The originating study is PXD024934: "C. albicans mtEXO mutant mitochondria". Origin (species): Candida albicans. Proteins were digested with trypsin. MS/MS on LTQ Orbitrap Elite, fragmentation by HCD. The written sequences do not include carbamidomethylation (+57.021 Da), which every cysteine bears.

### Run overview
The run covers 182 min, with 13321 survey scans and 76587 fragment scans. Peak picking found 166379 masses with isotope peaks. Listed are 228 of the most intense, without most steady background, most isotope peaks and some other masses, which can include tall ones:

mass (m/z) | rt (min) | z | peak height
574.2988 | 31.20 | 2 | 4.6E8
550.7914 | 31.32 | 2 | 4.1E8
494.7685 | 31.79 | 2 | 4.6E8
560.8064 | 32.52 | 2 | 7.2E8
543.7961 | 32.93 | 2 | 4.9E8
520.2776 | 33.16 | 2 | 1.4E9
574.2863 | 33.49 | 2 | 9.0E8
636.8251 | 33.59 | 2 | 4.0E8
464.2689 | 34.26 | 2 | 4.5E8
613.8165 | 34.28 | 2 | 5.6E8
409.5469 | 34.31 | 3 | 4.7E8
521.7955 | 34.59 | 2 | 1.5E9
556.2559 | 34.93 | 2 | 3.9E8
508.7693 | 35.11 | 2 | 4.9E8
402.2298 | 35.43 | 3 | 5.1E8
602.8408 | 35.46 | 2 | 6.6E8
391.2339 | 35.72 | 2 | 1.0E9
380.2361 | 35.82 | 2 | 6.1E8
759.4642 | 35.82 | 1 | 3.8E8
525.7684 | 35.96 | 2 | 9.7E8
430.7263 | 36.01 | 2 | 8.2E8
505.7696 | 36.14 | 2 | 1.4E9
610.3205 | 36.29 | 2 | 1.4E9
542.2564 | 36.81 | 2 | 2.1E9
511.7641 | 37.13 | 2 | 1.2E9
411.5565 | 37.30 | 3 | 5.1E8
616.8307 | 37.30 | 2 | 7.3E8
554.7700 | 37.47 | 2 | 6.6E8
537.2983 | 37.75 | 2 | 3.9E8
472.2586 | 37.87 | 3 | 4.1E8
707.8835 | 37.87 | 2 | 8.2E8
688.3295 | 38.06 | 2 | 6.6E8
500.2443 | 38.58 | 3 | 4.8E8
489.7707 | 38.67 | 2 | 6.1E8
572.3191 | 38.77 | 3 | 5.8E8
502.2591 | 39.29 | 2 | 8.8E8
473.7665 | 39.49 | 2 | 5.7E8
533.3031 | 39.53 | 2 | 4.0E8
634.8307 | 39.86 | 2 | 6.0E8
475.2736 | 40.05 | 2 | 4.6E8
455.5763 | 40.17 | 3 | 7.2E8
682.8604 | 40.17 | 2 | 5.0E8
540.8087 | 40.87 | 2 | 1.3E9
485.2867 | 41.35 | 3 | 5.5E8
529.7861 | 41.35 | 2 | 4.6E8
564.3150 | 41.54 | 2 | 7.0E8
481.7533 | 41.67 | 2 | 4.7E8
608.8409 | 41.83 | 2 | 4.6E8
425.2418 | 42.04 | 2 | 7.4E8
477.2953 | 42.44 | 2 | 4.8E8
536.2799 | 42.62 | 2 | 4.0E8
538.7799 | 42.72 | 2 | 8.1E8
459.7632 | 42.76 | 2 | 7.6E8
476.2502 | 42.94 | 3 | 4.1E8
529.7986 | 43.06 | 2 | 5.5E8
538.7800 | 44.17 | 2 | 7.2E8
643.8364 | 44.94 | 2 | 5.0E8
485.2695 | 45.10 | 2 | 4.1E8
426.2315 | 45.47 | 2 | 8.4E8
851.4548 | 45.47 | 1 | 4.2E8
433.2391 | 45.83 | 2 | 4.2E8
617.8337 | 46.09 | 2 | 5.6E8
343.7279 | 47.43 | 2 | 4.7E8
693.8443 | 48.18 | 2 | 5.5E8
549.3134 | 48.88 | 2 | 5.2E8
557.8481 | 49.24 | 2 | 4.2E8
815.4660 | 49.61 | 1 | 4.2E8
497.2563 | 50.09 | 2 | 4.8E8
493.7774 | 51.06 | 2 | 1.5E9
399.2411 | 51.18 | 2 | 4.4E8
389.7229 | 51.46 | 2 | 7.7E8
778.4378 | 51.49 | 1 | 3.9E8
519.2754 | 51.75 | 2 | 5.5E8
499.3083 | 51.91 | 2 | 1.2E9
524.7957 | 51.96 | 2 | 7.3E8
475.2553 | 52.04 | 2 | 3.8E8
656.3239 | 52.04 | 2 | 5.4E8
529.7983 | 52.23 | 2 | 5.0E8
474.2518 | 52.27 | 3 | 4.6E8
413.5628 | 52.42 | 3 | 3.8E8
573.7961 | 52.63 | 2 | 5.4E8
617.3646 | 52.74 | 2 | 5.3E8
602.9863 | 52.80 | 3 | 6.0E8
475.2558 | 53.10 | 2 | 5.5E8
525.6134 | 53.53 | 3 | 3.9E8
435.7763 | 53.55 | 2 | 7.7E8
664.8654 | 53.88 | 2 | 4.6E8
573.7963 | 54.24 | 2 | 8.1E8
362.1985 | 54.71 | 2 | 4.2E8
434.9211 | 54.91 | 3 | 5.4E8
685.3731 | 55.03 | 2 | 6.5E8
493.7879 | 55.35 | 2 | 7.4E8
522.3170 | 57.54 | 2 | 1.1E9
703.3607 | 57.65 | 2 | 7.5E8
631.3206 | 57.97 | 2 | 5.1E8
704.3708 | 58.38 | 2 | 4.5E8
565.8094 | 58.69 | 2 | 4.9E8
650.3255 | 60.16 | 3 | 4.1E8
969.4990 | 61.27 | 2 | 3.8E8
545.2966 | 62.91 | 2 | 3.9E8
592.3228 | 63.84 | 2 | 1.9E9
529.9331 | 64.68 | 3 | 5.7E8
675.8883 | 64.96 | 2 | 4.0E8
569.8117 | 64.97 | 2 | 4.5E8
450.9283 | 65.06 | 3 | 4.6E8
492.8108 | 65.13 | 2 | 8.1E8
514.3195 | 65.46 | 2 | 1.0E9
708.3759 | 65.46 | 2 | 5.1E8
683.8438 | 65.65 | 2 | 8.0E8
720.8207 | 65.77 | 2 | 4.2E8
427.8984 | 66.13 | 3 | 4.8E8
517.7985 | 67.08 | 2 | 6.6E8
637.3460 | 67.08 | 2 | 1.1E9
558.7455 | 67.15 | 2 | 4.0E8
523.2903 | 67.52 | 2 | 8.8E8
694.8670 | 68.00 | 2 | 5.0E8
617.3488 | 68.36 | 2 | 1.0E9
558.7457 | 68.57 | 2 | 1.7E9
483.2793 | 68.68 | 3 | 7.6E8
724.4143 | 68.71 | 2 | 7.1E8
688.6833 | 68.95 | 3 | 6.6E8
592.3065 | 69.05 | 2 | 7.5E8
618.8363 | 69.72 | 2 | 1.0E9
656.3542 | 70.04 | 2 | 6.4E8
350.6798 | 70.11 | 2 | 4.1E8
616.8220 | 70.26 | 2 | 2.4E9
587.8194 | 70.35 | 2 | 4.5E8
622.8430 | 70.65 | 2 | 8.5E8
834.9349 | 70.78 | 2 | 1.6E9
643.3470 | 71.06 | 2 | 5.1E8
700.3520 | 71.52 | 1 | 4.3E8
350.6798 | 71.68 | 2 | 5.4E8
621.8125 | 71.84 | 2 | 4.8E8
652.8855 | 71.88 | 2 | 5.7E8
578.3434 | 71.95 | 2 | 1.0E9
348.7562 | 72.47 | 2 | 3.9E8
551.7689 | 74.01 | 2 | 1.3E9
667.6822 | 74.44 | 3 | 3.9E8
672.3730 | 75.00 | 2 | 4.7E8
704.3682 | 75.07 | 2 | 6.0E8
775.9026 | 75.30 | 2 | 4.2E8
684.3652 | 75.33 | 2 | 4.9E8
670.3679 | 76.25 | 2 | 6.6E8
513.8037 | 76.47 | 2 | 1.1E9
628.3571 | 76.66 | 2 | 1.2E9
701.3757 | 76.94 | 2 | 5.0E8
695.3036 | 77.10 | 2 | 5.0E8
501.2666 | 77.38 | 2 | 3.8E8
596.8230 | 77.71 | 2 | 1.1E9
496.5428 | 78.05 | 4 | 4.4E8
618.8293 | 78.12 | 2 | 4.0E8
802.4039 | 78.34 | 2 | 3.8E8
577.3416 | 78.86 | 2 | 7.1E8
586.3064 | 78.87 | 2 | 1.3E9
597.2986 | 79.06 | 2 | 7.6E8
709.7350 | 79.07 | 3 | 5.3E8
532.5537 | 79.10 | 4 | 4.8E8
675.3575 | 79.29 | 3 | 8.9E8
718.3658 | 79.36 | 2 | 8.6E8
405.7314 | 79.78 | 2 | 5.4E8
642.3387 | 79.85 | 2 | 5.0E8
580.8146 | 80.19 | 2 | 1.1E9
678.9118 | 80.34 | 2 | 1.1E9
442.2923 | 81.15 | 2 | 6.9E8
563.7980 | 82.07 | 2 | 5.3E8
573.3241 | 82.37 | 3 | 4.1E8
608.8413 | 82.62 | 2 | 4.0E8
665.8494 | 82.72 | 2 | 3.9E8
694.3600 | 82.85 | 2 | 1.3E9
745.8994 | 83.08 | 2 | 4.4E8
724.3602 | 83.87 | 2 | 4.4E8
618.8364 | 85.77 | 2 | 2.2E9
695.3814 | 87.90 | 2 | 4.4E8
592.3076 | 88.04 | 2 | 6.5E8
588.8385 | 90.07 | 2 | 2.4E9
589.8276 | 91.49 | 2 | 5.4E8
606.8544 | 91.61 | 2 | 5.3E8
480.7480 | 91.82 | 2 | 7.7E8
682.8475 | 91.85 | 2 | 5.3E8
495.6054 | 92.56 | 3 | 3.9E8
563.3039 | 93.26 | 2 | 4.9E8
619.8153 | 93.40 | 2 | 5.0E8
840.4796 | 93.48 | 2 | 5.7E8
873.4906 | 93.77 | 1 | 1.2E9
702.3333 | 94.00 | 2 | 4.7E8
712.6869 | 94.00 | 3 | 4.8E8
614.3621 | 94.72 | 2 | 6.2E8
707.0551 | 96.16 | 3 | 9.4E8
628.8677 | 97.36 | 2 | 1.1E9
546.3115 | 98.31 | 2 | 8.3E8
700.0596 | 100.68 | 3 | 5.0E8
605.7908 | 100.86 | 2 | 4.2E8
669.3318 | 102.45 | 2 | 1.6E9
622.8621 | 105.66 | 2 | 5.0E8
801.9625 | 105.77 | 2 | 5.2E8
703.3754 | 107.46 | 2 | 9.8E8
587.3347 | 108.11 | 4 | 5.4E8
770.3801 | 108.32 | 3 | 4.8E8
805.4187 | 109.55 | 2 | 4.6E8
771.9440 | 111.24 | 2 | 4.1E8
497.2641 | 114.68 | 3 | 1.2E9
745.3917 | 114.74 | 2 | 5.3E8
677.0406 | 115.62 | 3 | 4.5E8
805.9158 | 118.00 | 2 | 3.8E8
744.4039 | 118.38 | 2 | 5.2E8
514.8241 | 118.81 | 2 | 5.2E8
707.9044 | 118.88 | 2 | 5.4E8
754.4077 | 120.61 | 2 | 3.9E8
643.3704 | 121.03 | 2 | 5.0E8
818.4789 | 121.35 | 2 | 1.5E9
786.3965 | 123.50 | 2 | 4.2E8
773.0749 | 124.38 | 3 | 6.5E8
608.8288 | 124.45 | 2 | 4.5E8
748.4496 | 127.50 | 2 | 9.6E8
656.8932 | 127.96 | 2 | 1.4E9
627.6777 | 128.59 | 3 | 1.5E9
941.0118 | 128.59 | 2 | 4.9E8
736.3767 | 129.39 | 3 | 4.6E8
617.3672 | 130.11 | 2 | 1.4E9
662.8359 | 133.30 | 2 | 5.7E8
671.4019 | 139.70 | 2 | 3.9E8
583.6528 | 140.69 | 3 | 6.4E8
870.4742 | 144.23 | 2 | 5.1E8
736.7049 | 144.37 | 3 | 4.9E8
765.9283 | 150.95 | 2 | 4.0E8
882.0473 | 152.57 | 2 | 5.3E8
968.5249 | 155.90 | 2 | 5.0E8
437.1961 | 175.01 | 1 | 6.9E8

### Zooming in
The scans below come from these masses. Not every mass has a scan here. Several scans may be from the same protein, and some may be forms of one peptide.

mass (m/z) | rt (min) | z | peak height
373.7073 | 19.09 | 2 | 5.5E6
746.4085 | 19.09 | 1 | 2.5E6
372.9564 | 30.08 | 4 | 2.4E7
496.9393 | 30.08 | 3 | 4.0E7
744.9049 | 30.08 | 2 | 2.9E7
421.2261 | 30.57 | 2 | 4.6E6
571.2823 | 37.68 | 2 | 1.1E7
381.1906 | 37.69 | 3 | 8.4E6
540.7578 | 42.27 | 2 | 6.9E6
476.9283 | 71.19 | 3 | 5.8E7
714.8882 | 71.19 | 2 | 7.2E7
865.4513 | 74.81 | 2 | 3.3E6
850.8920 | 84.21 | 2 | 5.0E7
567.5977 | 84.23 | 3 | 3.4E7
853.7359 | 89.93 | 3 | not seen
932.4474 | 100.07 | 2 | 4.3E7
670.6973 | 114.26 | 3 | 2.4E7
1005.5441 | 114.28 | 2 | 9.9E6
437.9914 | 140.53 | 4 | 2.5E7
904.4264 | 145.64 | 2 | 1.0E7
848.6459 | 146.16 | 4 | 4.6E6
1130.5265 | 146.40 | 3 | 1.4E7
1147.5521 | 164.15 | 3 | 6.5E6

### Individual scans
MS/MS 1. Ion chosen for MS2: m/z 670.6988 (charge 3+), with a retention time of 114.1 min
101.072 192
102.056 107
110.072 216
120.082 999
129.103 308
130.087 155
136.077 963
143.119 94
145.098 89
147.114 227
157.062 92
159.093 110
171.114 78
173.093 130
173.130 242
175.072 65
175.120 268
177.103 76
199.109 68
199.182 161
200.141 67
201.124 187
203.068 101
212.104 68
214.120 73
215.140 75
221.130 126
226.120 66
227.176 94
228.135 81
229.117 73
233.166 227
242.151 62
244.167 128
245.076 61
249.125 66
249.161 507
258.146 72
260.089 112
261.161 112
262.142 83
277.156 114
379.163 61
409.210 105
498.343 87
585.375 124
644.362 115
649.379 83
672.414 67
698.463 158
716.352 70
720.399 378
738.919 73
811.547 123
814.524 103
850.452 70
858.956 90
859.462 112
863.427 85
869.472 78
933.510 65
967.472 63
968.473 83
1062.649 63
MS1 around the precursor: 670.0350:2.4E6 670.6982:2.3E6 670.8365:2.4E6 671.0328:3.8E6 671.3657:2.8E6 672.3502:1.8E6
Explained peaks: 175.120 [y1], 498.343 [y4], 585.375 [y5], 698.463 [y6], 811.547 [y7], 1062.649 [y9], 738.919 [y13 2+], 277.156 [b2], 858.956 [y15-NH3 2+], 249.161 [a2], 101.072 [imm Q], 102.056 [imm E], 110.072 [imm H], 136.077 [imm Y], 859.462 [y15-NH3 2+ iso1]
Candidate: YIQEGDLENHLLSPIIR
Certainty: high, 99%
Alternative assignments: none close
From: Uncharacterized protein (CAALFM_C202170WA, A0A1D8PGJ8)

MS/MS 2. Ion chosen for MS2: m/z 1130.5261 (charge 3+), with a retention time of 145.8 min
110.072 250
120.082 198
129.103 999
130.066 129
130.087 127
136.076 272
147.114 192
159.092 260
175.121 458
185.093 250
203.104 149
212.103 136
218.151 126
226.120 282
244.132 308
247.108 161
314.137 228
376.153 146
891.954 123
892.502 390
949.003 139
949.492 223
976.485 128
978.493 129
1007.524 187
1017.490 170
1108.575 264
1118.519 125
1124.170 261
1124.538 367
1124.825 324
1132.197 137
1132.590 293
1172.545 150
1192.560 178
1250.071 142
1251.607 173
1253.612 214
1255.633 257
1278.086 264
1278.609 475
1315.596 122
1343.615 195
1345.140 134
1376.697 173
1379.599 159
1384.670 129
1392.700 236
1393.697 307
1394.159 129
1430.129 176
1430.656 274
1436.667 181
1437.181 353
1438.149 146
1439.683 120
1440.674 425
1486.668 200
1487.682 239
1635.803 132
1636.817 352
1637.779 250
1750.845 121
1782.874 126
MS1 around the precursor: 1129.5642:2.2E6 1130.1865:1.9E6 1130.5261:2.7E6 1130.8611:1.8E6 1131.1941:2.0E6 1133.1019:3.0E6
Explained peaks: 147.114 [y1], 218.151 [y2], 1017.490 [y9], 1343.615 [y22 2+], 1436.667 [y24 2+], 203.104 [b2], 1315.596 [b21 2+], 129.103 [y1-H2O], 130.087 [y1-NH3], 185.093 [b2-H2O], 314.137 [b3-H2O], 1124.538 [prec-H2O 3+], 120.082 [imm F], 136.076 [imm Y], 159.092 [imm W], 1437.181 [y24 2+ iso1]
Candidate: TTEWSVMPDLYFYRDPEEIEQNAVEEAK
Certainty: fairly high, 90%
Alternative assignments: none close
From: Small ribosomal subunit protein uS2 (RPS0, O42817)

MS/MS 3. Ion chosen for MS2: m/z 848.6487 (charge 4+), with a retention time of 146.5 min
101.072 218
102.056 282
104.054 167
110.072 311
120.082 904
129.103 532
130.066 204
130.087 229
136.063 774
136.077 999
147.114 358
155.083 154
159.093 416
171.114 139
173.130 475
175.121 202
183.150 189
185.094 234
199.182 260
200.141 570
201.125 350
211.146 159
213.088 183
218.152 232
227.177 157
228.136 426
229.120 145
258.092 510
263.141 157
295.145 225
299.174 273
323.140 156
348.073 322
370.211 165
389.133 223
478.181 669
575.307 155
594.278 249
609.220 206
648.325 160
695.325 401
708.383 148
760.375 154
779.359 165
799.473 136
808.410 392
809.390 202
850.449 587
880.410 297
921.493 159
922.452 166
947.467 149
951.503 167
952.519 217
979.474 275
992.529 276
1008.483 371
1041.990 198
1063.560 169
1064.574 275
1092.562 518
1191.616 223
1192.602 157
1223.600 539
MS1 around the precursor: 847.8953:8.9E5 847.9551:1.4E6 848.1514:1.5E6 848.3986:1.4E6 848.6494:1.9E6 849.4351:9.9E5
Explained peaks: 147.114 [y1], 218.152 [y2], 575.307 [y5], 760.375 [y7], 129.103 [y1-H2O], 130.087 [y1-NH3], 200.141 [y2-H2O], 201.125 [y2-NH3], 185.094 [b2-H2O], 101.072 [imm Q], 102.056 [imm E], 104.054 [imm M], 120.082 [imm F], 136.077 [imm Y], 159.093 [imm W]
Candidate: TTEWSVMPDLYFYRDPEEIEQNAVEEAK at M+2
Certainty: low, 60%
Alternative assignments: anything else (low, 40%)
From: Small ribosomal subunit protein uS2 (RPS0, O42817), if the peptide is right

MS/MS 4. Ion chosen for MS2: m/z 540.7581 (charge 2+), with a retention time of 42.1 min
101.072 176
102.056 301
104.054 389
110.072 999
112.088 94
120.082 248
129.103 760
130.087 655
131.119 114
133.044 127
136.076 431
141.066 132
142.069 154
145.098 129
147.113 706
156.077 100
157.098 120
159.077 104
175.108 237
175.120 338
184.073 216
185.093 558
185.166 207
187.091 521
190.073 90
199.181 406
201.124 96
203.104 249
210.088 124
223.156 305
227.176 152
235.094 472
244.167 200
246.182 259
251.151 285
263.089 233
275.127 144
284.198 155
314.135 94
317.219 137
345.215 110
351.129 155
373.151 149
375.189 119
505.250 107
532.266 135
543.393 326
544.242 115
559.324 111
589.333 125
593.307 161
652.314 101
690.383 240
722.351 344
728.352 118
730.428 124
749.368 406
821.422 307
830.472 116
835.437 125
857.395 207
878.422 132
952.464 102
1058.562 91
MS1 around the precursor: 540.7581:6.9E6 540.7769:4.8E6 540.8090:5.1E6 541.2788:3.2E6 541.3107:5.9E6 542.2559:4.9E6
Explained peaks: 147.113 [y1], 244.167 [y2], 345.215 [y3], 505.250 [y4], 652.314 [y5], 749.368 [y6], 375.189 [y6 2+], 203.104 [b2], 129.103 [y1-H2O], 130.087 [y1-NH3], 185.093 [b2-H2O], 314.135 [b3-H2O], 175.108 [a2], 102.056 [imm E], 120.082 [imm F], 133.044 [imm C(cam)]
Candidate: TTEPFCTPK
Certainty: high, 99%
Alternative assignments: none close
From: Uncharacterized protein (CAALFM_C202170WA, A0A1D8PGJ8)

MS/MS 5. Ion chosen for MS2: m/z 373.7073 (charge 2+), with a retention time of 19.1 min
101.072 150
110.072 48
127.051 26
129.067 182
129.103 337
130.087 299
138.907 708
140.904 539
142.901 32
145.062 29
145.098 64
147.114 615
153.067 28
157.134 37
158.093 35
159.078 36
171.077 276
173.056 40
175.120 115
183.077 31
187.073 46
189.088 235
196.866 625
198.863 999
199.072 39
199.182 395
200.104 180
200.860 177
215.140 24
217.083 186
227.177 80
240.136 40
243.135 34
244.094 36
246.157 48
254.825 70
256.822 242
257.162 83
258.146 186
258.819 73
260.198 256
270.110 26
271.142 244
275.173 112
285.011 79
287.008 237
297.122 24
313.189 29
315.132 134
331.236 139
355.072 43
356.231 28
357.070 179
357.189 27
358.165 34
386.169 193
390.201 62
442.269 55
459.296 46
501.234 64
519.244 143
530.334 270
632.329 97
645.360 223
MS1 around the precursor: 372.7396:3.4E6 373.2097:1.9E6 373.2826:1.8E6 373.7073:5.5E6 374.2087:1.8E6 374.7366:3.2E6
Explained peaks: 147.114 [y1], 260.198 [y2], 331.236 [y3], 459.296 [y4], 530.334 [y5], 645.360 [y6], 217.083 [b2], 129.103 [y1-H2O], 130.087 [y1-NH3], 442.269 [y4-NH3], 199.072 [b2-H2O], 270.110 [b3-H2O], 189.088 [a2], 271.142 [internal AQA], 313.189 [internal QAI], 315.132 [internal DAQ], 386.169 [internal DAQA], 101.072 [imm Q]
Candidate: TDAQAIK
Certainty: high, 99%
Alternative assignments: none close
From: Small ribosomal subunit protein uS2 (RPS0, O42817)

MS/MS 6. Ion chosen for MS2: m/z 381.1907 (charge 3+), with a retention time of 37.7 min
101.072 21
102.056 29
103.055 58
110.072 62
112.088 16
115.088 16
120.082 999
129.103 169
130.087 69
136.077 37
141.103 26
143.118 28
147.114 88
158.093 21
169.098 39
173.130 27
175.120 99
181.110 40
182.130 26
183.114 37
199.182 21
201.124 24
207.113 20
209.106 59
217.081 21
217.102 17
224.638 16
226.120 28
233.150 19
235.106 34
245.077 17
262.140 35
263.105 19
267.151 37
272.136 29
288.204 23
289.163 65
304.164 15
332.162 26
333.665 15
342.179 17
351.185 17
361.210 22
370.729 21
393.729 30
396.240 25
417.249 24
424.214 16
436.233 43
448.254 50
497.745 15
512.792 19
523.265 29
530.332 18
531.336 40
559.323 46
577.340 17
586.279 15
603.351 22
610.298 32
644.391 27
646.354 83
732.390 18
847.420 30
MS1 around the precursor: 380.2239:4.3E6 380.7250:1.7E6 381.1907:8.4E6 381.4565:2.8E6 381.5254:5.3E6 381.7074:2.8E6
Explained peaks: 147.114 [y1], 262.140 [y2], 361.210 [y3], 181.110 [y3 2+], 603.351 [y5], 732.390 [y6], 847.420 [y7], 424.214 [y7 2+], 497.745 [y8 2+], 129.103 [y1-H2O], 130.087 [y1-NH3], 267.151 [a2], 245.077 [internal DE], 263.105 [internal FD], 102.056 [imm E], 120.082 [imm F]
Candidate: FFDENKVDK
Certainty: high, 99%
Alternative assignments: none close
From: Uncharacterized protein (CAALFM_C202170WA, A0A1D8PGJ8)

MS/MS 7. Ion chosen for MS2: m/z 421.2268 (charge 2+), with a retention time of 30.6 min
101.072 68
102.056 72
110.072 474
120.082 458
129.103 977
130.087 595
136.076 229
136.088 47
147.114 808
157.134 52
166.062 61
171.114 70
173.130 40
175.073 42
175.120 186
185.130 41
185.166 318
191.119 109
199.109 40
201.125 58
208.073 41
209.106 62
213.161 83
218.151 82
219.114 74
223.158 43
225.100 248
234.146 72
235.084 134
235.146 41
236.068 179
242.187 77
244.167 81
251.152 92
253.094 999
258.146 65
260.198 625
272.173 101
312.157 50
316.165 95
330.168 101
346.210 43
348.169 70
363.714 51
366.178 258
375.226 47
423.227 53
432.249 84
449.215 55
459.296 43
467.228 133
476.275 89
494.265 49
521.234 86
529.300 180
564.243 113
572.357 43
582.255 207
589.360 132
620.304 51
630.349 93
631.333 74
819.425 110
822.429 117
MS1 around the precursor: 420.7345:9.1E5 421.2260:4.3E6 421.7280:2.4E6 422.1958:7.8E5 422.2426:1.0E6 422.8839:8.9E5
Explained peaks: 147.114 [y1], 260.198 [y2], 375.226 [y3], 476.275 [y4], 589.360 [y5], 363.714 [y6 2+], 253.094 [b2], 366.178 [b3], 467.228 [b4], 582.255 [b5], 129.103 [y1-H2O], 130.087 [y1-NH3], 242.187 [y2-H2O], 235.084 [b2-H2O], 449.215 [b4-H2O], 564.243 [b5-H2O], 225.100 [a2], 223.158 [internal HL-CO], 251.152 [internal HL], 312.157 [internal LTD-H2O], 330.168 [internal LTD], 110.072 [imm H]
Candidate: DHLTDLK
Certainty: high, 99%
Alternative assignments: none close
From: Uncharacterized protein (CAALFM_C202170WA, A0A1D8PGJ8)

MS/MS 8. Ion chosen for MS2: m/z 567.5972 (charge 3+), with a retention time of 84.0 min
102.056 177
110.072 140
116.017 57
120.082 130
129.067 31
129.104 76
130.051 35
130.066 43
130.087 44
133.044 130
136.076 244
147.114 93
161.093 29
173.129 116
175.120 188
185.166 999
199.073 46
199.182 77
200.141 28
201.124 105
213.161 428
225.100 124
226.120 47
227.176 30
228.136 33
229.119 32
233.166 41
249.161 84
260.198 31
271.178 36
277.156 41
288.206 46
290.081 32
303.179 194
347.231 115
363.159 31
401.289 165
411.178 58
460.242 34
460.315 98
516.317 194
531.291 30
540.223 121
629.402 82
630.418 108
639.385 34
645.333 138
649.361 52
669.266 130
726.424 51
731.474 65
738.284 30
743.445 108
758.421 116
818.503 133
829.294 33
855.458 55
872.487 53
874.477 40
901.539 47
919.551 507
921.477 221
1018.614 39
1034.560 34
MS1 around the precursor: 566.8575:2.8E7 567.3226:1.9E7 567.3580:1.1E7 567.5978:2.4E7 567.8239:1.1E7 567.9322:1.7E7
Explained peaks: 175.120 [y1], 288.206 [y2], 401.289 [y3], 516.317 [y4], 629.402 [y5], 743.445 [y6], 872.487 [y7], 225.100 [b2], 411.178 [b3], 540.223 [b4], 669.266 [b5], 829.294 [b6], 271.178 [y2-NH3], 726.424 [y6-NH3], 855.458 [y7-NH3], 102.056 [imm E], 110.072 [imm H], 133.044 [imm C(cam)]
Candidate: HSWEECENLDLIR
Certainty: high, 99%
Alternative assignments: none close
From: Uncharacterized protein (CAALFM_C105180CA, A0A1D8PDI3)
Probably mixed in: IVTSTGILSLK, 2+, precursor 566.36. Ions: 147.114 [y1], 213.161 [b2], 260.198 [y2], 347.231 [y3], 460.315 [y4], 630.418 [y6], 731.474 [y7], 818.503 [y8], 919.551 [y9], 1018.614 [y10]

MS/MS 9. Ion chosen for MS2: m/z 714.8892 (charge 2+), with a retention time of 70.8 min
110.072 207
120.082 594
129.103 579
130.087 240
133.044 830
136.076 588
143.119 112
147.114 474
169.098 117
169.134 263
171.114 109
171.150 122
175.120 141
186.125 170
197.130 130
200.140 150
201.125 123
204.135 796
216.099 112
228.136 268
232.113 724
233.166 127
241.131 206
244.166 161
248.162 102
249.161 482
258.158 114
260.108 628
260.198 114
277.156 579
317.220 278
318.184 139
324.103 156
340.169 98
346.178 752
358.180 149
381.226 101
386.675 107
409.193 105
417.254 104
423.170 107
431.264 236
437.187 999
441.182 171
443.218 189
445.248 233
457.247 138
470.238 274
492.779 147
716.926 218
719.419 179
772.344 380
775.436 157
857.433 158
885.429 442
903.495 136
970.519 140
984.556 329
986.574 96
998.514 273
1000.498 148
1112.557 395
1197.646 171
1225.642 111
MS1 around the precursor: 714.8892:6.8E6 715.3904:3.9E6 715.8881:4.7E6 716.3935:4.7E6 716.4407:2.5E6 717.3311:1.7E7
Explained peaks: 147.114 [y1], 204.135 [y2], 317.220 [y3], 431.264 [y4], 258.158 [b2], 470.238 [b4], 772.344 [b7], 386.675 [b7 2+], 885.429 [b8], 443.218 [b8 2+], 998.514 [b9], 1112.557 [b10], 1225.642 [b11], 129.103 [y1-H2O], 130.087 [y1-NH3], 186.125 [y2-H2O], 241.131 [b2-NH3], 857.433 [a8], 970.519 [a9], 1197.646 [a11]
Candidate: TRPDGMNIINIGK
Certainty: high, 99%
Alternative assignments: none close
From: Small ribosomal subunit protein uS2 (RPS0, O42817)

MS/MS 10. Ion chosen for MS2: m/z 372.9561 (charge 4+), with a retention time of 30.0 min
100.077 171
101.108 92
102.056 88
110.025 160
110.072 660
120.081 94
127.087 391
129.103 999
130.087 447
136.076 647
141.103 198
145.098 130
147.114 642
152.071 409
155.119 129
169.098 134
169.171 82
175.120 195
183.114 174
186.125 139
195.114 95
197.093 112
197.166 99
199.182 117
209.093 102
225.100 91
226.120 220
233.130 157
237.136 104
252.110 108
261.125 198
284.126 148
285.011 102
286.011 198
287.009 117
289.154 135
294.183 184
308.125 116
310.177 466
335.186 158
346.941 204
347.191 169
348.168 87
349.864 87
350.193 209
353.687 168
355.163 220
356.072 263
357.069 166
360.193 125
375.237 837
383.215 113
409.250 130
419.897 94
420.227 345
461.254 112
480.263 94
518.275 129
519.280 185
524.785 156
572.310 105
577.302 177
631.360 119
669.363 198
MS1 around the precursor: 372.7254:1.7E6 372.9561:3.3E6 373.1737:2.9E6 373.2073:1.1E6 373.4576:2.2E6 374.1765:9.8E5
Explained peaks: 147.114 [y1], 310.177 [y2], 409.250 [y3], 572.310 [y4], 669.363 [y5], 335.186 [y5 2+], 524.785 [y8 2+], 350.193 [y8 3+], 383.215 [y9 3+], 129.103 [y1-H2O], 130.087 [y1-NH3], 197.093 [b2-NH3], 186.125 [a2], 360.193 [internal PYV], 101.108 [imm K], 110.072 [imm H], 136.076 [imm Y]
Candidate: NVQVHNKPYVYK
Certainty: high, 99%
Alternative assignments: none close
From: Small ribosomal subunit protein uS2 (RPS0, O42817)

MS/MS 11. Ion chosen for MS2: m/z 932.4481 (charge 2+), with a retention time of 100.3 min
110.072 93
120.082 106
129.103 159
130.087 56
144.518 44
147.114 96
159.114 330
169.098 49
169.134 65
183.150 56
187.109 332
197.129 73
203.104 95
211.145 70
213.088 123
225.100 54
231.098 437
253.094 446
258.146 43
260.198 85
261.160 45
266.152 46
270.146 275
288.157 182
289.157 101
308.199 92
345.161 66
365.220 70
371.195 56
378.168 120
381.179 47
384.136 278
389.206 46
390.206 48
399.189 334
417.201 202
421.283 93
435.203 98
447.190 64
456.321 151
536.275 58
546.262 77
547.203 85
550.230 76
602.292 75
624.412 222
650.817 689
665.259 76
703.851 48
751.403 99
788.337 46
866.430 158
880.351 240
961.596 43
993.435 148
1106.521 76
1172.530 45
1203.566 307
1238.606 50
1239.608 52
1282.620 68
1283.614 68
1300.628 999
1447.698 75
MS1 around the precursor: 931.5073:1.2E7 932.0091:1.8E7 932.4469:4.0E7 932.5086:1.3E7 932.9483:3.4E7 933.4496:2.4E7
Explained peaks: 147.114 [y1], 435.203 [y3], 550.230 [y4], 665.259 [y5], 880.351 [y7], 993.435 [y8], 1106.521 [y9], 1203.566 [y10], 602.292 [y10 2+], 1300.628 [y11], 650.817 [y11 2+], 1447.698 [y12], 187.109 [b2], 288.157 [b3], 417.201 [b4], 129.103 [y1-H2O], 130.087 [y1-NH3], 258.146 [y2-NH3], 1282.620 [y11-H2O], 169.098 [b2-H2O], 270.146 [b3-H2O], 399.189 [b4-H2O], 546.262 [b5-H2O], 159.114 [a2], 389.206 [a4], 183.150 [internal PL-CO], 203.104 [internal TE-CO], 211.145 [internal PL], 213.088 [internal TE-H2O], 231.098 [internal TE], 308.199 [internal PPL], 378.168 [internal TEF], 421.283 [internal PPLL], 120.082 [imm F], 1283.614 [y11-H2O iso1]
Candidate: SVTEFPPLLSQDDCQK
Certainty: high, 99%
Alternative assignments: none close
From: Uncharacterized protein (CAALFM_C105180CA, A0A1D8PDI3)
Probably mixed in: DHMYLQLSHIPAPVLK, 2+, precursor 931.51. Ions: 253.094 [b2], 260.198 [y2], 384.136 [b3], 456.321 [y4], 547.203 [b4], 624.412 [y6], 1238.606 [b10]

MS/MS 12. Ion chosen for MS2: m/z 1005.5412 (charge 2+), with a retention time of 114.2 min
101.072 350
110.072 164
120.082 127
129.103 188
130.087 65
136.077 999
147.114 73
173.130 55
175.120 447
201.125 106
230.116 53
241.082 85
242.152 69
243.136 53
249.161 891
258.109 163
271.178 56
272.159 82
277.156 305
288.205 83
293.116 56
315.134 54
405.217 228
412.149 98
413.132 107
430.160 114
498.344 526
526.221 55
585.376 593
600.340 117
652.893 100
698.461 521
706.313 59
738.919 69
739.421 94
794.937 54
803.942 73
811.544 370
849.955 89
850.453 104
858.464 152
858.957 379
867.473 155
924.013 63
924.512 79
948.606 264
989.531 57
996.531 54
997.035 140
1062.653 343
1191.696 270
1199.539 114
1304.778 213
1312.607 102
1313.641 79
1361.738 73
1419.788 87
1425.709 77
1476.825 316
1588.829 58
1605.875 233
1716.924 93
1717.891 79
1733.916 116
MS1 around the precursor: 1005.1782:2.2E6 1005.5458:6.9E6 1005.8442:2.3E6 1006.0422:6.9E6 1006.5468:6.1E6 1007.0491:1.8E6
The same neutral mass as scan 1, at another charge and at about the same time. The peaks in common include that scan's b2, y1, y4, y5, y6, y7, y9 and y13 2+.
Explained peaks: 175.120 [y1], 288.205 [y2], 498.344 [y4], 585.376 [y5], 698.461 [y6], 811.544 [y7], 948.606 [y8], 1062.653 [y9], 1191.696 [y10], 1304.778 [y11], 652.893 [y11 2+], 1419.788 [y12], 1476.825 [y13], 738.919 [y13 2+], 1605.875 [y14], 1733.916 [y15], 867.473 [y15 2+], 924.013 [y16 2+], 277.156 [b2], 405.217 [b3], 706.313 [b6], 1199.539 [b10], 1425.709 [b12], 271.178 [y2-NH3], 1588.829 [y14-NH3], 794.937 [y14-NH3 2+], 1716.924 [y15-NH3], 858.464 [y15-H2O 2+], 858.957 [y15-NH3 2+], 249.161 [a2], 996.531 [prec-H2O 2+], 997.035 [prec-NH3 2+], 173.130 [internal LS-CO], 201.125 [internal LS], 230.116 [internal QE-CO], 242.152 [internal IQ], 243.136 [internal LE], 258.109 [internal QE], 315.134 [internal QEG], 430.160 [internal QEGD], 101.072 [imm Q], 110.072 [imm H], 136.077 [imm Y], 739.421 [y13 2+ iso1], 924.512 [y16 2+ iso1]
Candidate: YIQEGDLENHLLSPIIR
Certainty: high, 99%
Alternative assignments: none close
From: Uncharacterized protein (CAALFM_C202170WA, A0A1D8PGJ8)

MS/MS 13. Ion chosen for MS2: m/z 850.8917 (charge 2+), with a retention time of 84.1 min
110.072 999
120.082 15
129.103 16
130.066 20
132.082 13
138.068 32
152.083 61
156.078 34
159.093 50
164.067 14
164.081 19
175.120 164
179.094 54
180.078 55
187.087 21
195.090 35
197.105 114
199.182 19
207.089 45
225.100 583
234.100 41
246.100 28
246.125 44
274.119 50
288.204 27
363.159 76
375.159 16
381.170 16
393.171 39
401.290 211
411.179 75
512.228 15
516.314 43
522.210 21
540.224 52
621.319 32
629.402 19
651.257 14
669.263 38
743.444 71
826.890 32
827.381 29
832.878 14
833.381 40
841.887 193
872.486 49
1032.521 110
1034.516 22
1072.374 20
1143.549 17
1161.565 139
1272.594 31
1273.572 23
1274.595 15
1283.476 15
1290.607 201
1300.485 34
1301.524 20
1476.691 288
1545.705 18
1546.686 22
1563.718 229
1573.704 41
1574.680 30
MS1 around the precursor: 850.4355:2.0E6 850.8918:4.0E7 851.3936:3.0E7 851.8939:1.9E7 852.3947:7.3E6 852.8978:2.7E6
Same neutral mass as scan 8, at another charge and at about the same time. The peaks in common include that scan's b5, y1, y2, y3, y4, y5, y6 and y7.
Explained peaks: 175.120 [y1], 288.204 [y2], 401.290 [y3], 516.314 [y4], 629.402 [y5], 743.444 [y6], 872.486 [y7], 1032.521 [y8], 1161.565 [y9], 1290.607 [y10], 1476.691 [y11], 1563.718 [y12], 225.100 [b2], 411.179 [b3], 540.224 [b4], 669.263 [b5], 1072.374 [b8], 1300.485 [b10], 1143.549 [y9-H2O], 1272.594 [y10-H2O], 1273.572 [y10-NH3], 1545.705 [y12-H2O], 1546.686 [y12-NH3], 207.089 [b2-H2O], 393.171 [b3-H2O], 522.210 [b4-H2O], 651.257 [b5-H2O], 1283.476 [b10-NH3], 197.105 [a2], 512.228 [a4], 841.887 [prec-H2O 2+], 246.125 [internal SW-CO], 274.119 [internal SW], 110.072 [imm H], 159.093 [imm W]
Candidate: HSWEECENLDLIR
Certainty: high, 99%
Alternative assignments: none close
From: Uncharacterized protein (CAALFM_C105180CA, A0A1D8PDI3)

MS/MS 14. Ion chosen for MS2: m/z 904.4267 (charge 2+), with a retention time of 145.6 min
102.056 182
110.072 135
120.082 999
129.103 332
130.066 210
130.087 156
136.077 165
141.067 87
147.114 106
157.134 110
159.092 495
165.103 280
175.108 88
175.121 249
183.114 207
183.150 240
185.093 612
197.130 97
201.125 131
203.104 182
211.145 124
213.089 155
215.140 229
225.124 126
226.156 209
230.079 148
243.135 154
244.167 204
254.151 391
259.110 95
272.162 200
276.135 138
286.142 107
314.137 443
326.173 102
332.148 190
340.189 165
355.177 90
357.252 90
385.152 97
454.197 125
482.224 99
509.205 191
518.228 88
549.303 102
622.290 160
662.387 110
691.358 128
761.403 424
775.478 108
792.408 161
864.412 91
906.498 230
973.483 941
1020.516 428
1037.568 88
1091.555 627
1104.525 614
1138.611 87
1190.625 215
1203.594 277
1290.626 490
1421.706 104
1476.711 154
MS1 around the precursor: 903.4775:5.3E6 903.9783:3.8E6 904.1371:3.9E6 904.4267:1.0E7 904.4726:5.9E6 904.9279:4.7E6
Explained peaks: 175.121 [y1], 761.403 [y5], 973.483 [y7], 1104.525 [y8], 1203.594 [y9], 1290.626 [y10], 1476.711 [y11], 203.104 [b2], 332.148 [b3], 518.228 [b4], 185.093 [b2-H2O], 314.137 [b3-H2O], 175.108 [a2], 213.089 [internal PD], 326.173 [internal PDL], 102.056 [imm E], 120.082 [imm F], 136.077 [imm Y], 159.092 [imm W]
Candidate: TTEWSVMPDLYFYR
Certainty: high, 99%
Alternative assignments: none close
From: Small ribosomal subunit protein uS2 (RPS0, O42817)
Probably mixed in: ELGDGFVADLTSAGMGLR, 2+, precursor 904.95. Ions: 243.135 [b2], 691.358 [y7], 792.408 [y8], 1020.516 [y10], 1091.555 [y11], 1190.625 [y12]

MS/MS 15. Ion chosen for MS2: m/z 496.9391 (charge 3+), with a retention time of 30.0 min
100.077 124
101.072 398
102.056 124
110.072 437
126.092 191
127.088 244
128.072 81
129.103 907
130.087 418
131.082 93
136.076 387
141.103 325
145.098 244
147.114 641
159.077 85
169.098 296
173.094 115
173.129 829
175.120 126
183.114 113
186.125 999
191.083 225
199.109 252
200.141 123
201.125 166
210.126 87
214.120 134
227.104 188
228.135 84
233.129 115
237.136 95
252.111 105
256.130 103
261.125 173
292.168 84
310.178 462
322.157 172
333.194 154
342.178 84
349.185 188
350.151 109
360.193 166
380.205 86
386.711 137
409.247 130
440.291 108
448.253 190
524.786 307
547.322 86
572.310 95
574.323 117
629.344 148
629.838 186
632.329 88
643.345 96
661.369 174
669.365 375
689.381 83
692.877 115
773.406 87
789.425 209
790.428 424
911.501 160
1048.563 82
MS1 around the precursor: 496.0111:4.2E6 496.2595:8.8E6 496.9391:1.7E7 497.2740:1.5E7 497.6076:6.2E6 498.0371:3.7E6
The same neutral mass as scan 10, at another charge and at about the same time. Shared peaks include that scan's y1, y2, y3, y4, y5 and y8 2+.
Explained peaks: 147.114 [y1], 310.178 [y2], 409.247 [y3], 572.310 [y4], 669.365 [y5], 911.501 [y7], 1048.563 [y8], 524.786 [y8 2+], 574.323 [y9 2+], 214.120 [b2], 342.178 [b3], 129.103 [y1-H2O], 130.087 [y1-NH3], 292.168 [y2-H2O], 629.838 [y10-NH3 2+], 186.125 [a2], 360.193 [internal PYV], 380.205 [internal HNK], 101.072 [imm Q], 110.072 [imm H], 136.076 [imm Y]
Candidate: NVQVHNKPYVYK
Certainty: high, 99%
Alternative assignments: none close
From: Small ribosomal subunit protein uS2 (RPS0, O42817)

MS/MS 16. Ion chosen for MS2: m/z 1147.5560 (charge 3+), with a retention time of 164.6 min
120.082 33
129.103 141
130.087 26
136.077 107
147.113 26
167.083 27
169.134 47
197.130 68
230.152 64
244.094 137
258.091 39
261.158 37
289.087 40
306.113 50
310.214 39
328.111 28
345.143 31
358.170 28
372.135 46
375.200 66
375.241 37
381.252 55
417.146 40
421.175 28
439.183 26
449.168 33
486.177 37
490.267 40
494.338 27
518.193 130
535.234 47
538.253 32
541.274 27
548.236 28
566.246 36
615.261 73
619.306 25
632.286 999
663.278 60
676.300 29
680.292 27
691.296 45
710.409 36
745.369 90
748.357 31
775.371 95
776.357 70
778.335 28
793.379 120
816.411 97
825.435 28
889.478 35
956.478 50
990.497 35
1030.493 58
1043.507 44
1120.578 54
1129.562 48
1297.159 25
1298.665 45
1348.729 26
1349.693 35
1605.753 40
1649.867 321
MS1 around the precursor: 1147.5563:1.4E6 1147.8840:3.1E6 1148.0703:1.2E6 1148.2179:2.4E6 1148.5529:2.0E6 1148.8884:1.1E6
Explained peaks: 147.113 [y1], 261.158 [y2], 375.200 [y3], 535.234 [y4], 632.286 [y5], 745.369 [y6], 816.411 [y7], 1030.493 [y9], 1129.562 [y10], 1605.753 [y14], 566.246 [b5], 680.292 [b6], 793.379 [b7], 129.103 [y1-H2O], 130.087 [y1-NH3], 358.170 [y3-NH3], 518.193 [y4-NH3], 615.261 [y5-NH3], 449.168 [b4-H2O], 548.236 [b5-H2O], 775.371 [b7-H2O], 776.357 [b7-NH3], 538.253 [a5], 169.134 [internal PV-CO], 197.130 [internal PV], 258.091 [internal PC], 310.214 [internal IPV], 372.135 [internal PCN], 381.252 [internal PVIA], 486.177 [internal PCNN], 490.267 [internal YVNI], 494.338 [internal PVIAL], 691.296 [internal PSEYVD], 136.077 [imm Y]
Candidate: ESSYVNIPVIALTDMDSPSEYVDVAIPCNNK
Certainty: fairly high, 90%
Alternative assignments: none close
From: Small ribosomal subunit protein uS2 (RPS0, O42817)

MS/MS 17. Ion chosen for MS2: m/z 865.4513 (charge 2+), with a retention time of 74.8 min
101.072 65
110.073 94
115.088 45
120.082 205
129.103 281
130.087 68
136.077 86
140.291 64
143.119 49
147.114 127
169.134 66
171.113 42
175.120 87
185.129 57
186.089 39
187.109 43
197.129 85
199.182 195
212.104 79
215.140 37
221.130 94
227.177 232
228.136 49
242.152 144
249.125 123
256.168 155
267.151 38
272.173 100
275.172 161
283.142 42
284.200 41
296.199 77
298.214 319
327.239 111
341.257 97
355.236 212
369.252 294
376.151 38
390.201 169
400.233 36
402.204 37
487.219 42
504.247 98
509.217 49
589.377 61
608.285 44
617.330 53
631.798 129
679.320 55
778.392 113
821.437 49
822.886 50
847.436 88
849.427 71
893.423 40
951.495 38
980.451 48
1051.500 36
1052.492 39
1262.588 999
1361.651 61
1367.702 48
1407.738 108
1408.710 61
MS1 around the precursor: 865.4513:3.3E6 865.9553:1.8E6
Explained peaks: 175.120 [y1], 509.217 [y4], 608.285 [y5], 679.320 [y6], 778.392 [y7], 893.423 [y8], 980.451 [y9], 1262.588 [y12], 631.798 [y12 2+], 1361.651 [y13], 227.177 [b2], 298.214 [b3], 369.252 [b4], 199.182 [a2], 341.257 [a4], 242.152 [internal AAV], 256.168 [internal IAA], 283.142 [internal PNA], 355.236 [internal IAAV]
Candidate: IIAAVPNASDVAVCSSR
Certainty: high, 99%
Alternative assignments: none close
From: Small ribosomal subunit protein uS2 (RPS0, O42817)

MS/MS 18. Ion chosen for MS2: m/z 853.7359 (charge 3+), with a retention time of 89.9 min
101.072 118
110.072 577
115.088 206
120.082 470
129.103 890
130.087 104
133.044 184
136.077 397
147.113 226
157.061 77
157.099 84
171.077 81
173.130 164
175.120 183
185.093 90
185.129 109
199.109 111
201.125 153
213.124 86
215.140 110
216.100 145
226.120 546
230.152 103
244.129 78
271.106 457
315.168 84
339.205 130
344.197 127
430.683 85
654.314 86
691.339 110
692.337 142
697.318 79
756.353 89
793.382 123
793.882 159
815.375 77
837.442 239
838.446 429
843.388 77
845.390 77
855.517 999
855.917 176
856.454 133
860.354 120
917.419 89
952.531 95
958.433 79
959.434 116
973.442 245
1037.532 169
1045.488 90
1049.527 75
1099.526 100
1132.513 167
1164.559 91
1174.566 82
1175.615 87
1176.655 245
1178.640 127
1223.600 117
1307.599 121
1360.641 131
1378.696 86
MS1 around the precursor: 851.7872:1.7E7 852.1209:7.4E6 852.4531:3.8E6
Explained peaks: 271.106 [y2], 756.353 [y6], 1099.526 [y9], 1360.641 [y11], 793.382 [y13 2+], 860.354 [b7], 430.683 [b7 2+], 973.442 [b8], 845.390 [b14 2+], 959.434 [b16 2+], 339.205 [internal LPQ], 101.072 [imm Q], 110.072 [imm H], 120.082 [imm F], 136.077 [imm Y], 793.882 [y13 2+ iso1]
Candidate: SNKDYDHLPQFNTELDELKHD at M+1
Certainty: fairly high, 90%
Alternative assignments: none close
From: Uncharacterized protein (CAALFM_C202170WA, A0A1D8PGJ8)

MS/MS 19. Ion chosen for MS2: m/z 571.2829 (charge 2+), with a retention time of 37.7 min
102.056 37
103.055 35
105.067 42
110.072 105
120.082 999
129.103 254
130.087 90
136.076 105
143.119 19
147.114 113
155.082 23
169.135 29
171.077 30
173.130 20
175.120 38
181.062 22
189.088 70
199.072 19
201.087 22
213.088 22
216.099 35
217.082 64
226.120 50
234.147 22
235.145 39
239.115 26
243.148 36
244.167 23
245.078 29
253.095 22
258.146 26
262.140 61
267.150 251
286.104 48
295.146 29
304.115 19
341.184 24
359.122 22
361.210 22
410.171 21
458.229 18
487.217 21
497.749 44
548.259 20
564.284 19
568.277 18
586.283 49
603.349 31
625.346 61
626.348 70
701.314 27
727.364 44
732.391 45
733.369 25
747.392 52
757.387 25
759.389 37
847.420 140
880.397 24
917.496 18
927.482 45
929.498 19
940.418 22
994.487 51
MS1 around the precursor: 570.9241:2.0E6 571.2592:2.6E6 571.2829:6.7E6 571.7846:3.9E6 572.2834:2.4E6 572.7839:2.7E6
Same neutral mass as scan 6, at another charge and at about the same time. The peaks in common include scan 6's y1, y2, y3, y5, y6, y7 and y8 2+.
Explained peaks: 147.114 [y1], 262.140 [y2], 361.210 [y3], 603.349 [y5], 732.391 [y6], 847.420 [y7], 994.487 [y8], 497.749 [y8 2+], 295.146 [b2], 410.171 [b3], 129.103 [y1-H2O], 130.087 [y1-NH3], 267.150 [a2], 217.082 [internal DE-CO], 243.148 [internal NK], 245.078 [internal DE], 359.122 [internal DEN], 487.217 [internal DENK], 102.056 [imm E], 120.082 [imm F]
Candidate: FFDENKVDK
Certainty: high, 99%
Alternative assignments: none close
From: Uncharacterized protein (CAALFM_C202170WA, A0A1D8PGJ8)

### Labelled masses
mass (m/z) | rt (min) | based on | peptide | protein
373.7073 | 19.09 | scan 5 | TDAQAIK | RPS0
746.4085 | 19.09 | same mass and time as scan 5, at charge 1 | TDAQAIK | RPS0
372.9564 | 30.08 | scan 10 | NVQVHNKPYVYK | RPS0
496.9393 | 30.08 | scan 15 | NVQVHNKPYVYK | RPS0
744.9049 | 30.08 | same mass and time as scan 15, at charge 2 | NVQVHNKPYVYK | RPS0
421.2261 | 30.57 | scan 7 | DHLTDLK | Uncharacterized protein (A0A1D8PGJ8)
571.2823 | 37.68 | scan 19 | FFDENKVDK | Uncharacterized protein (A0A1D8PGJ8)
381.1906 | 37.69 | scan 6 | FFDENKVDK | Uncharacterized protein (A0A1D8PGJ8)
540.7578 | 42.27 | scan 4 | TTEPFCTPK | Uncharacterized protein (A0A1D8PGJ8)
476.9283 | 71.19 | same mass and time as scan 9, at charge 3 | TRPDGMNIINIGK | RPS0
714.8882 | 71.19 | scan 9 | TRPDGMNIINIGK | RPS0
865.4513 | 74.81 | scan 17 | IIAAVPNASDVAVCSSR | RPS0
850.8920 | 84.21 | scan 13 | HSWEECENLDLIR | Uncharacterized protein (A0A1D8PDI3)
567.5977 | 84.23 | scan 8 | HSWEECENLDLIR | Uncharacterized protein (A0A1D8PDI3)
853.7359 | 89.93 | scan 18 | SNKDYDHLPQFNTELDELKHD at M+1 | Uncharacterized protein (A0A1D8PGJ8)
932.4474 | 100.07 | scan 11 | SVTEFPPLLSQDDCQK | Uncharacterized protein (A0A1D8PDI3)
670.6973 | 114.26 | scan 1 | YIQEGDLENHLLSPIIR | Uncharacterized protein (A0A1D8PGJ8)
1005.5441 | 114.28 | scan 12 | YIQEGDLENHLLSPIIR | Uncharacterized protein (A0A1D8PGJ8)
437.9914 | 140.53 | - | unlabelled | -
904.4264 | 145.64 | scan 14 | TTEWSVMPDLYFYR | RPS0
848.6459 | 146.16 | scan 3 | TTEWSVMPDLYFYRDPEEIEQNAVEEAK at M+2 (uncertain) | RPS0, if the peptide is right
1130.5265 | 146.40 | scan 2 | TTEWSVMPDLYFYRDPEEIEQNAVEEAK | RPS0
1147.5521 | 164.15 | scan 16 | ESSYVNIPVIALTDMDSPSEYVDVAIPCNNK | RPS0

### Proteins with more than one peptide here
- Scans 1, 4, 6, 7, 12, 18 and 19: 5 peptides of Uncharacterized protein (CAALFM_C202170WA, A0A1D8PGJ8). These scans cover residues 178-194, 210-218, 237-245, 355-361 and 438-458 of its 458 residues.
- Scans 2, 5, 9, 10, 14, 15, 16 and 17: 7 peptides of Small ribosomal subunit protein uS2 (RPS0, O42817). These scans cover residues 28-52, 63-79, 128-165 and 192-219 of its 261 residues. Scan 3 may belong here too.
- Scans 8, 11 and 13: 2 peptides of Uncharacterized protein (CAALFM_C105180CA, A0A1D8PDI3). These scans cover residues 2-17 and 55-67 of its 77 residues.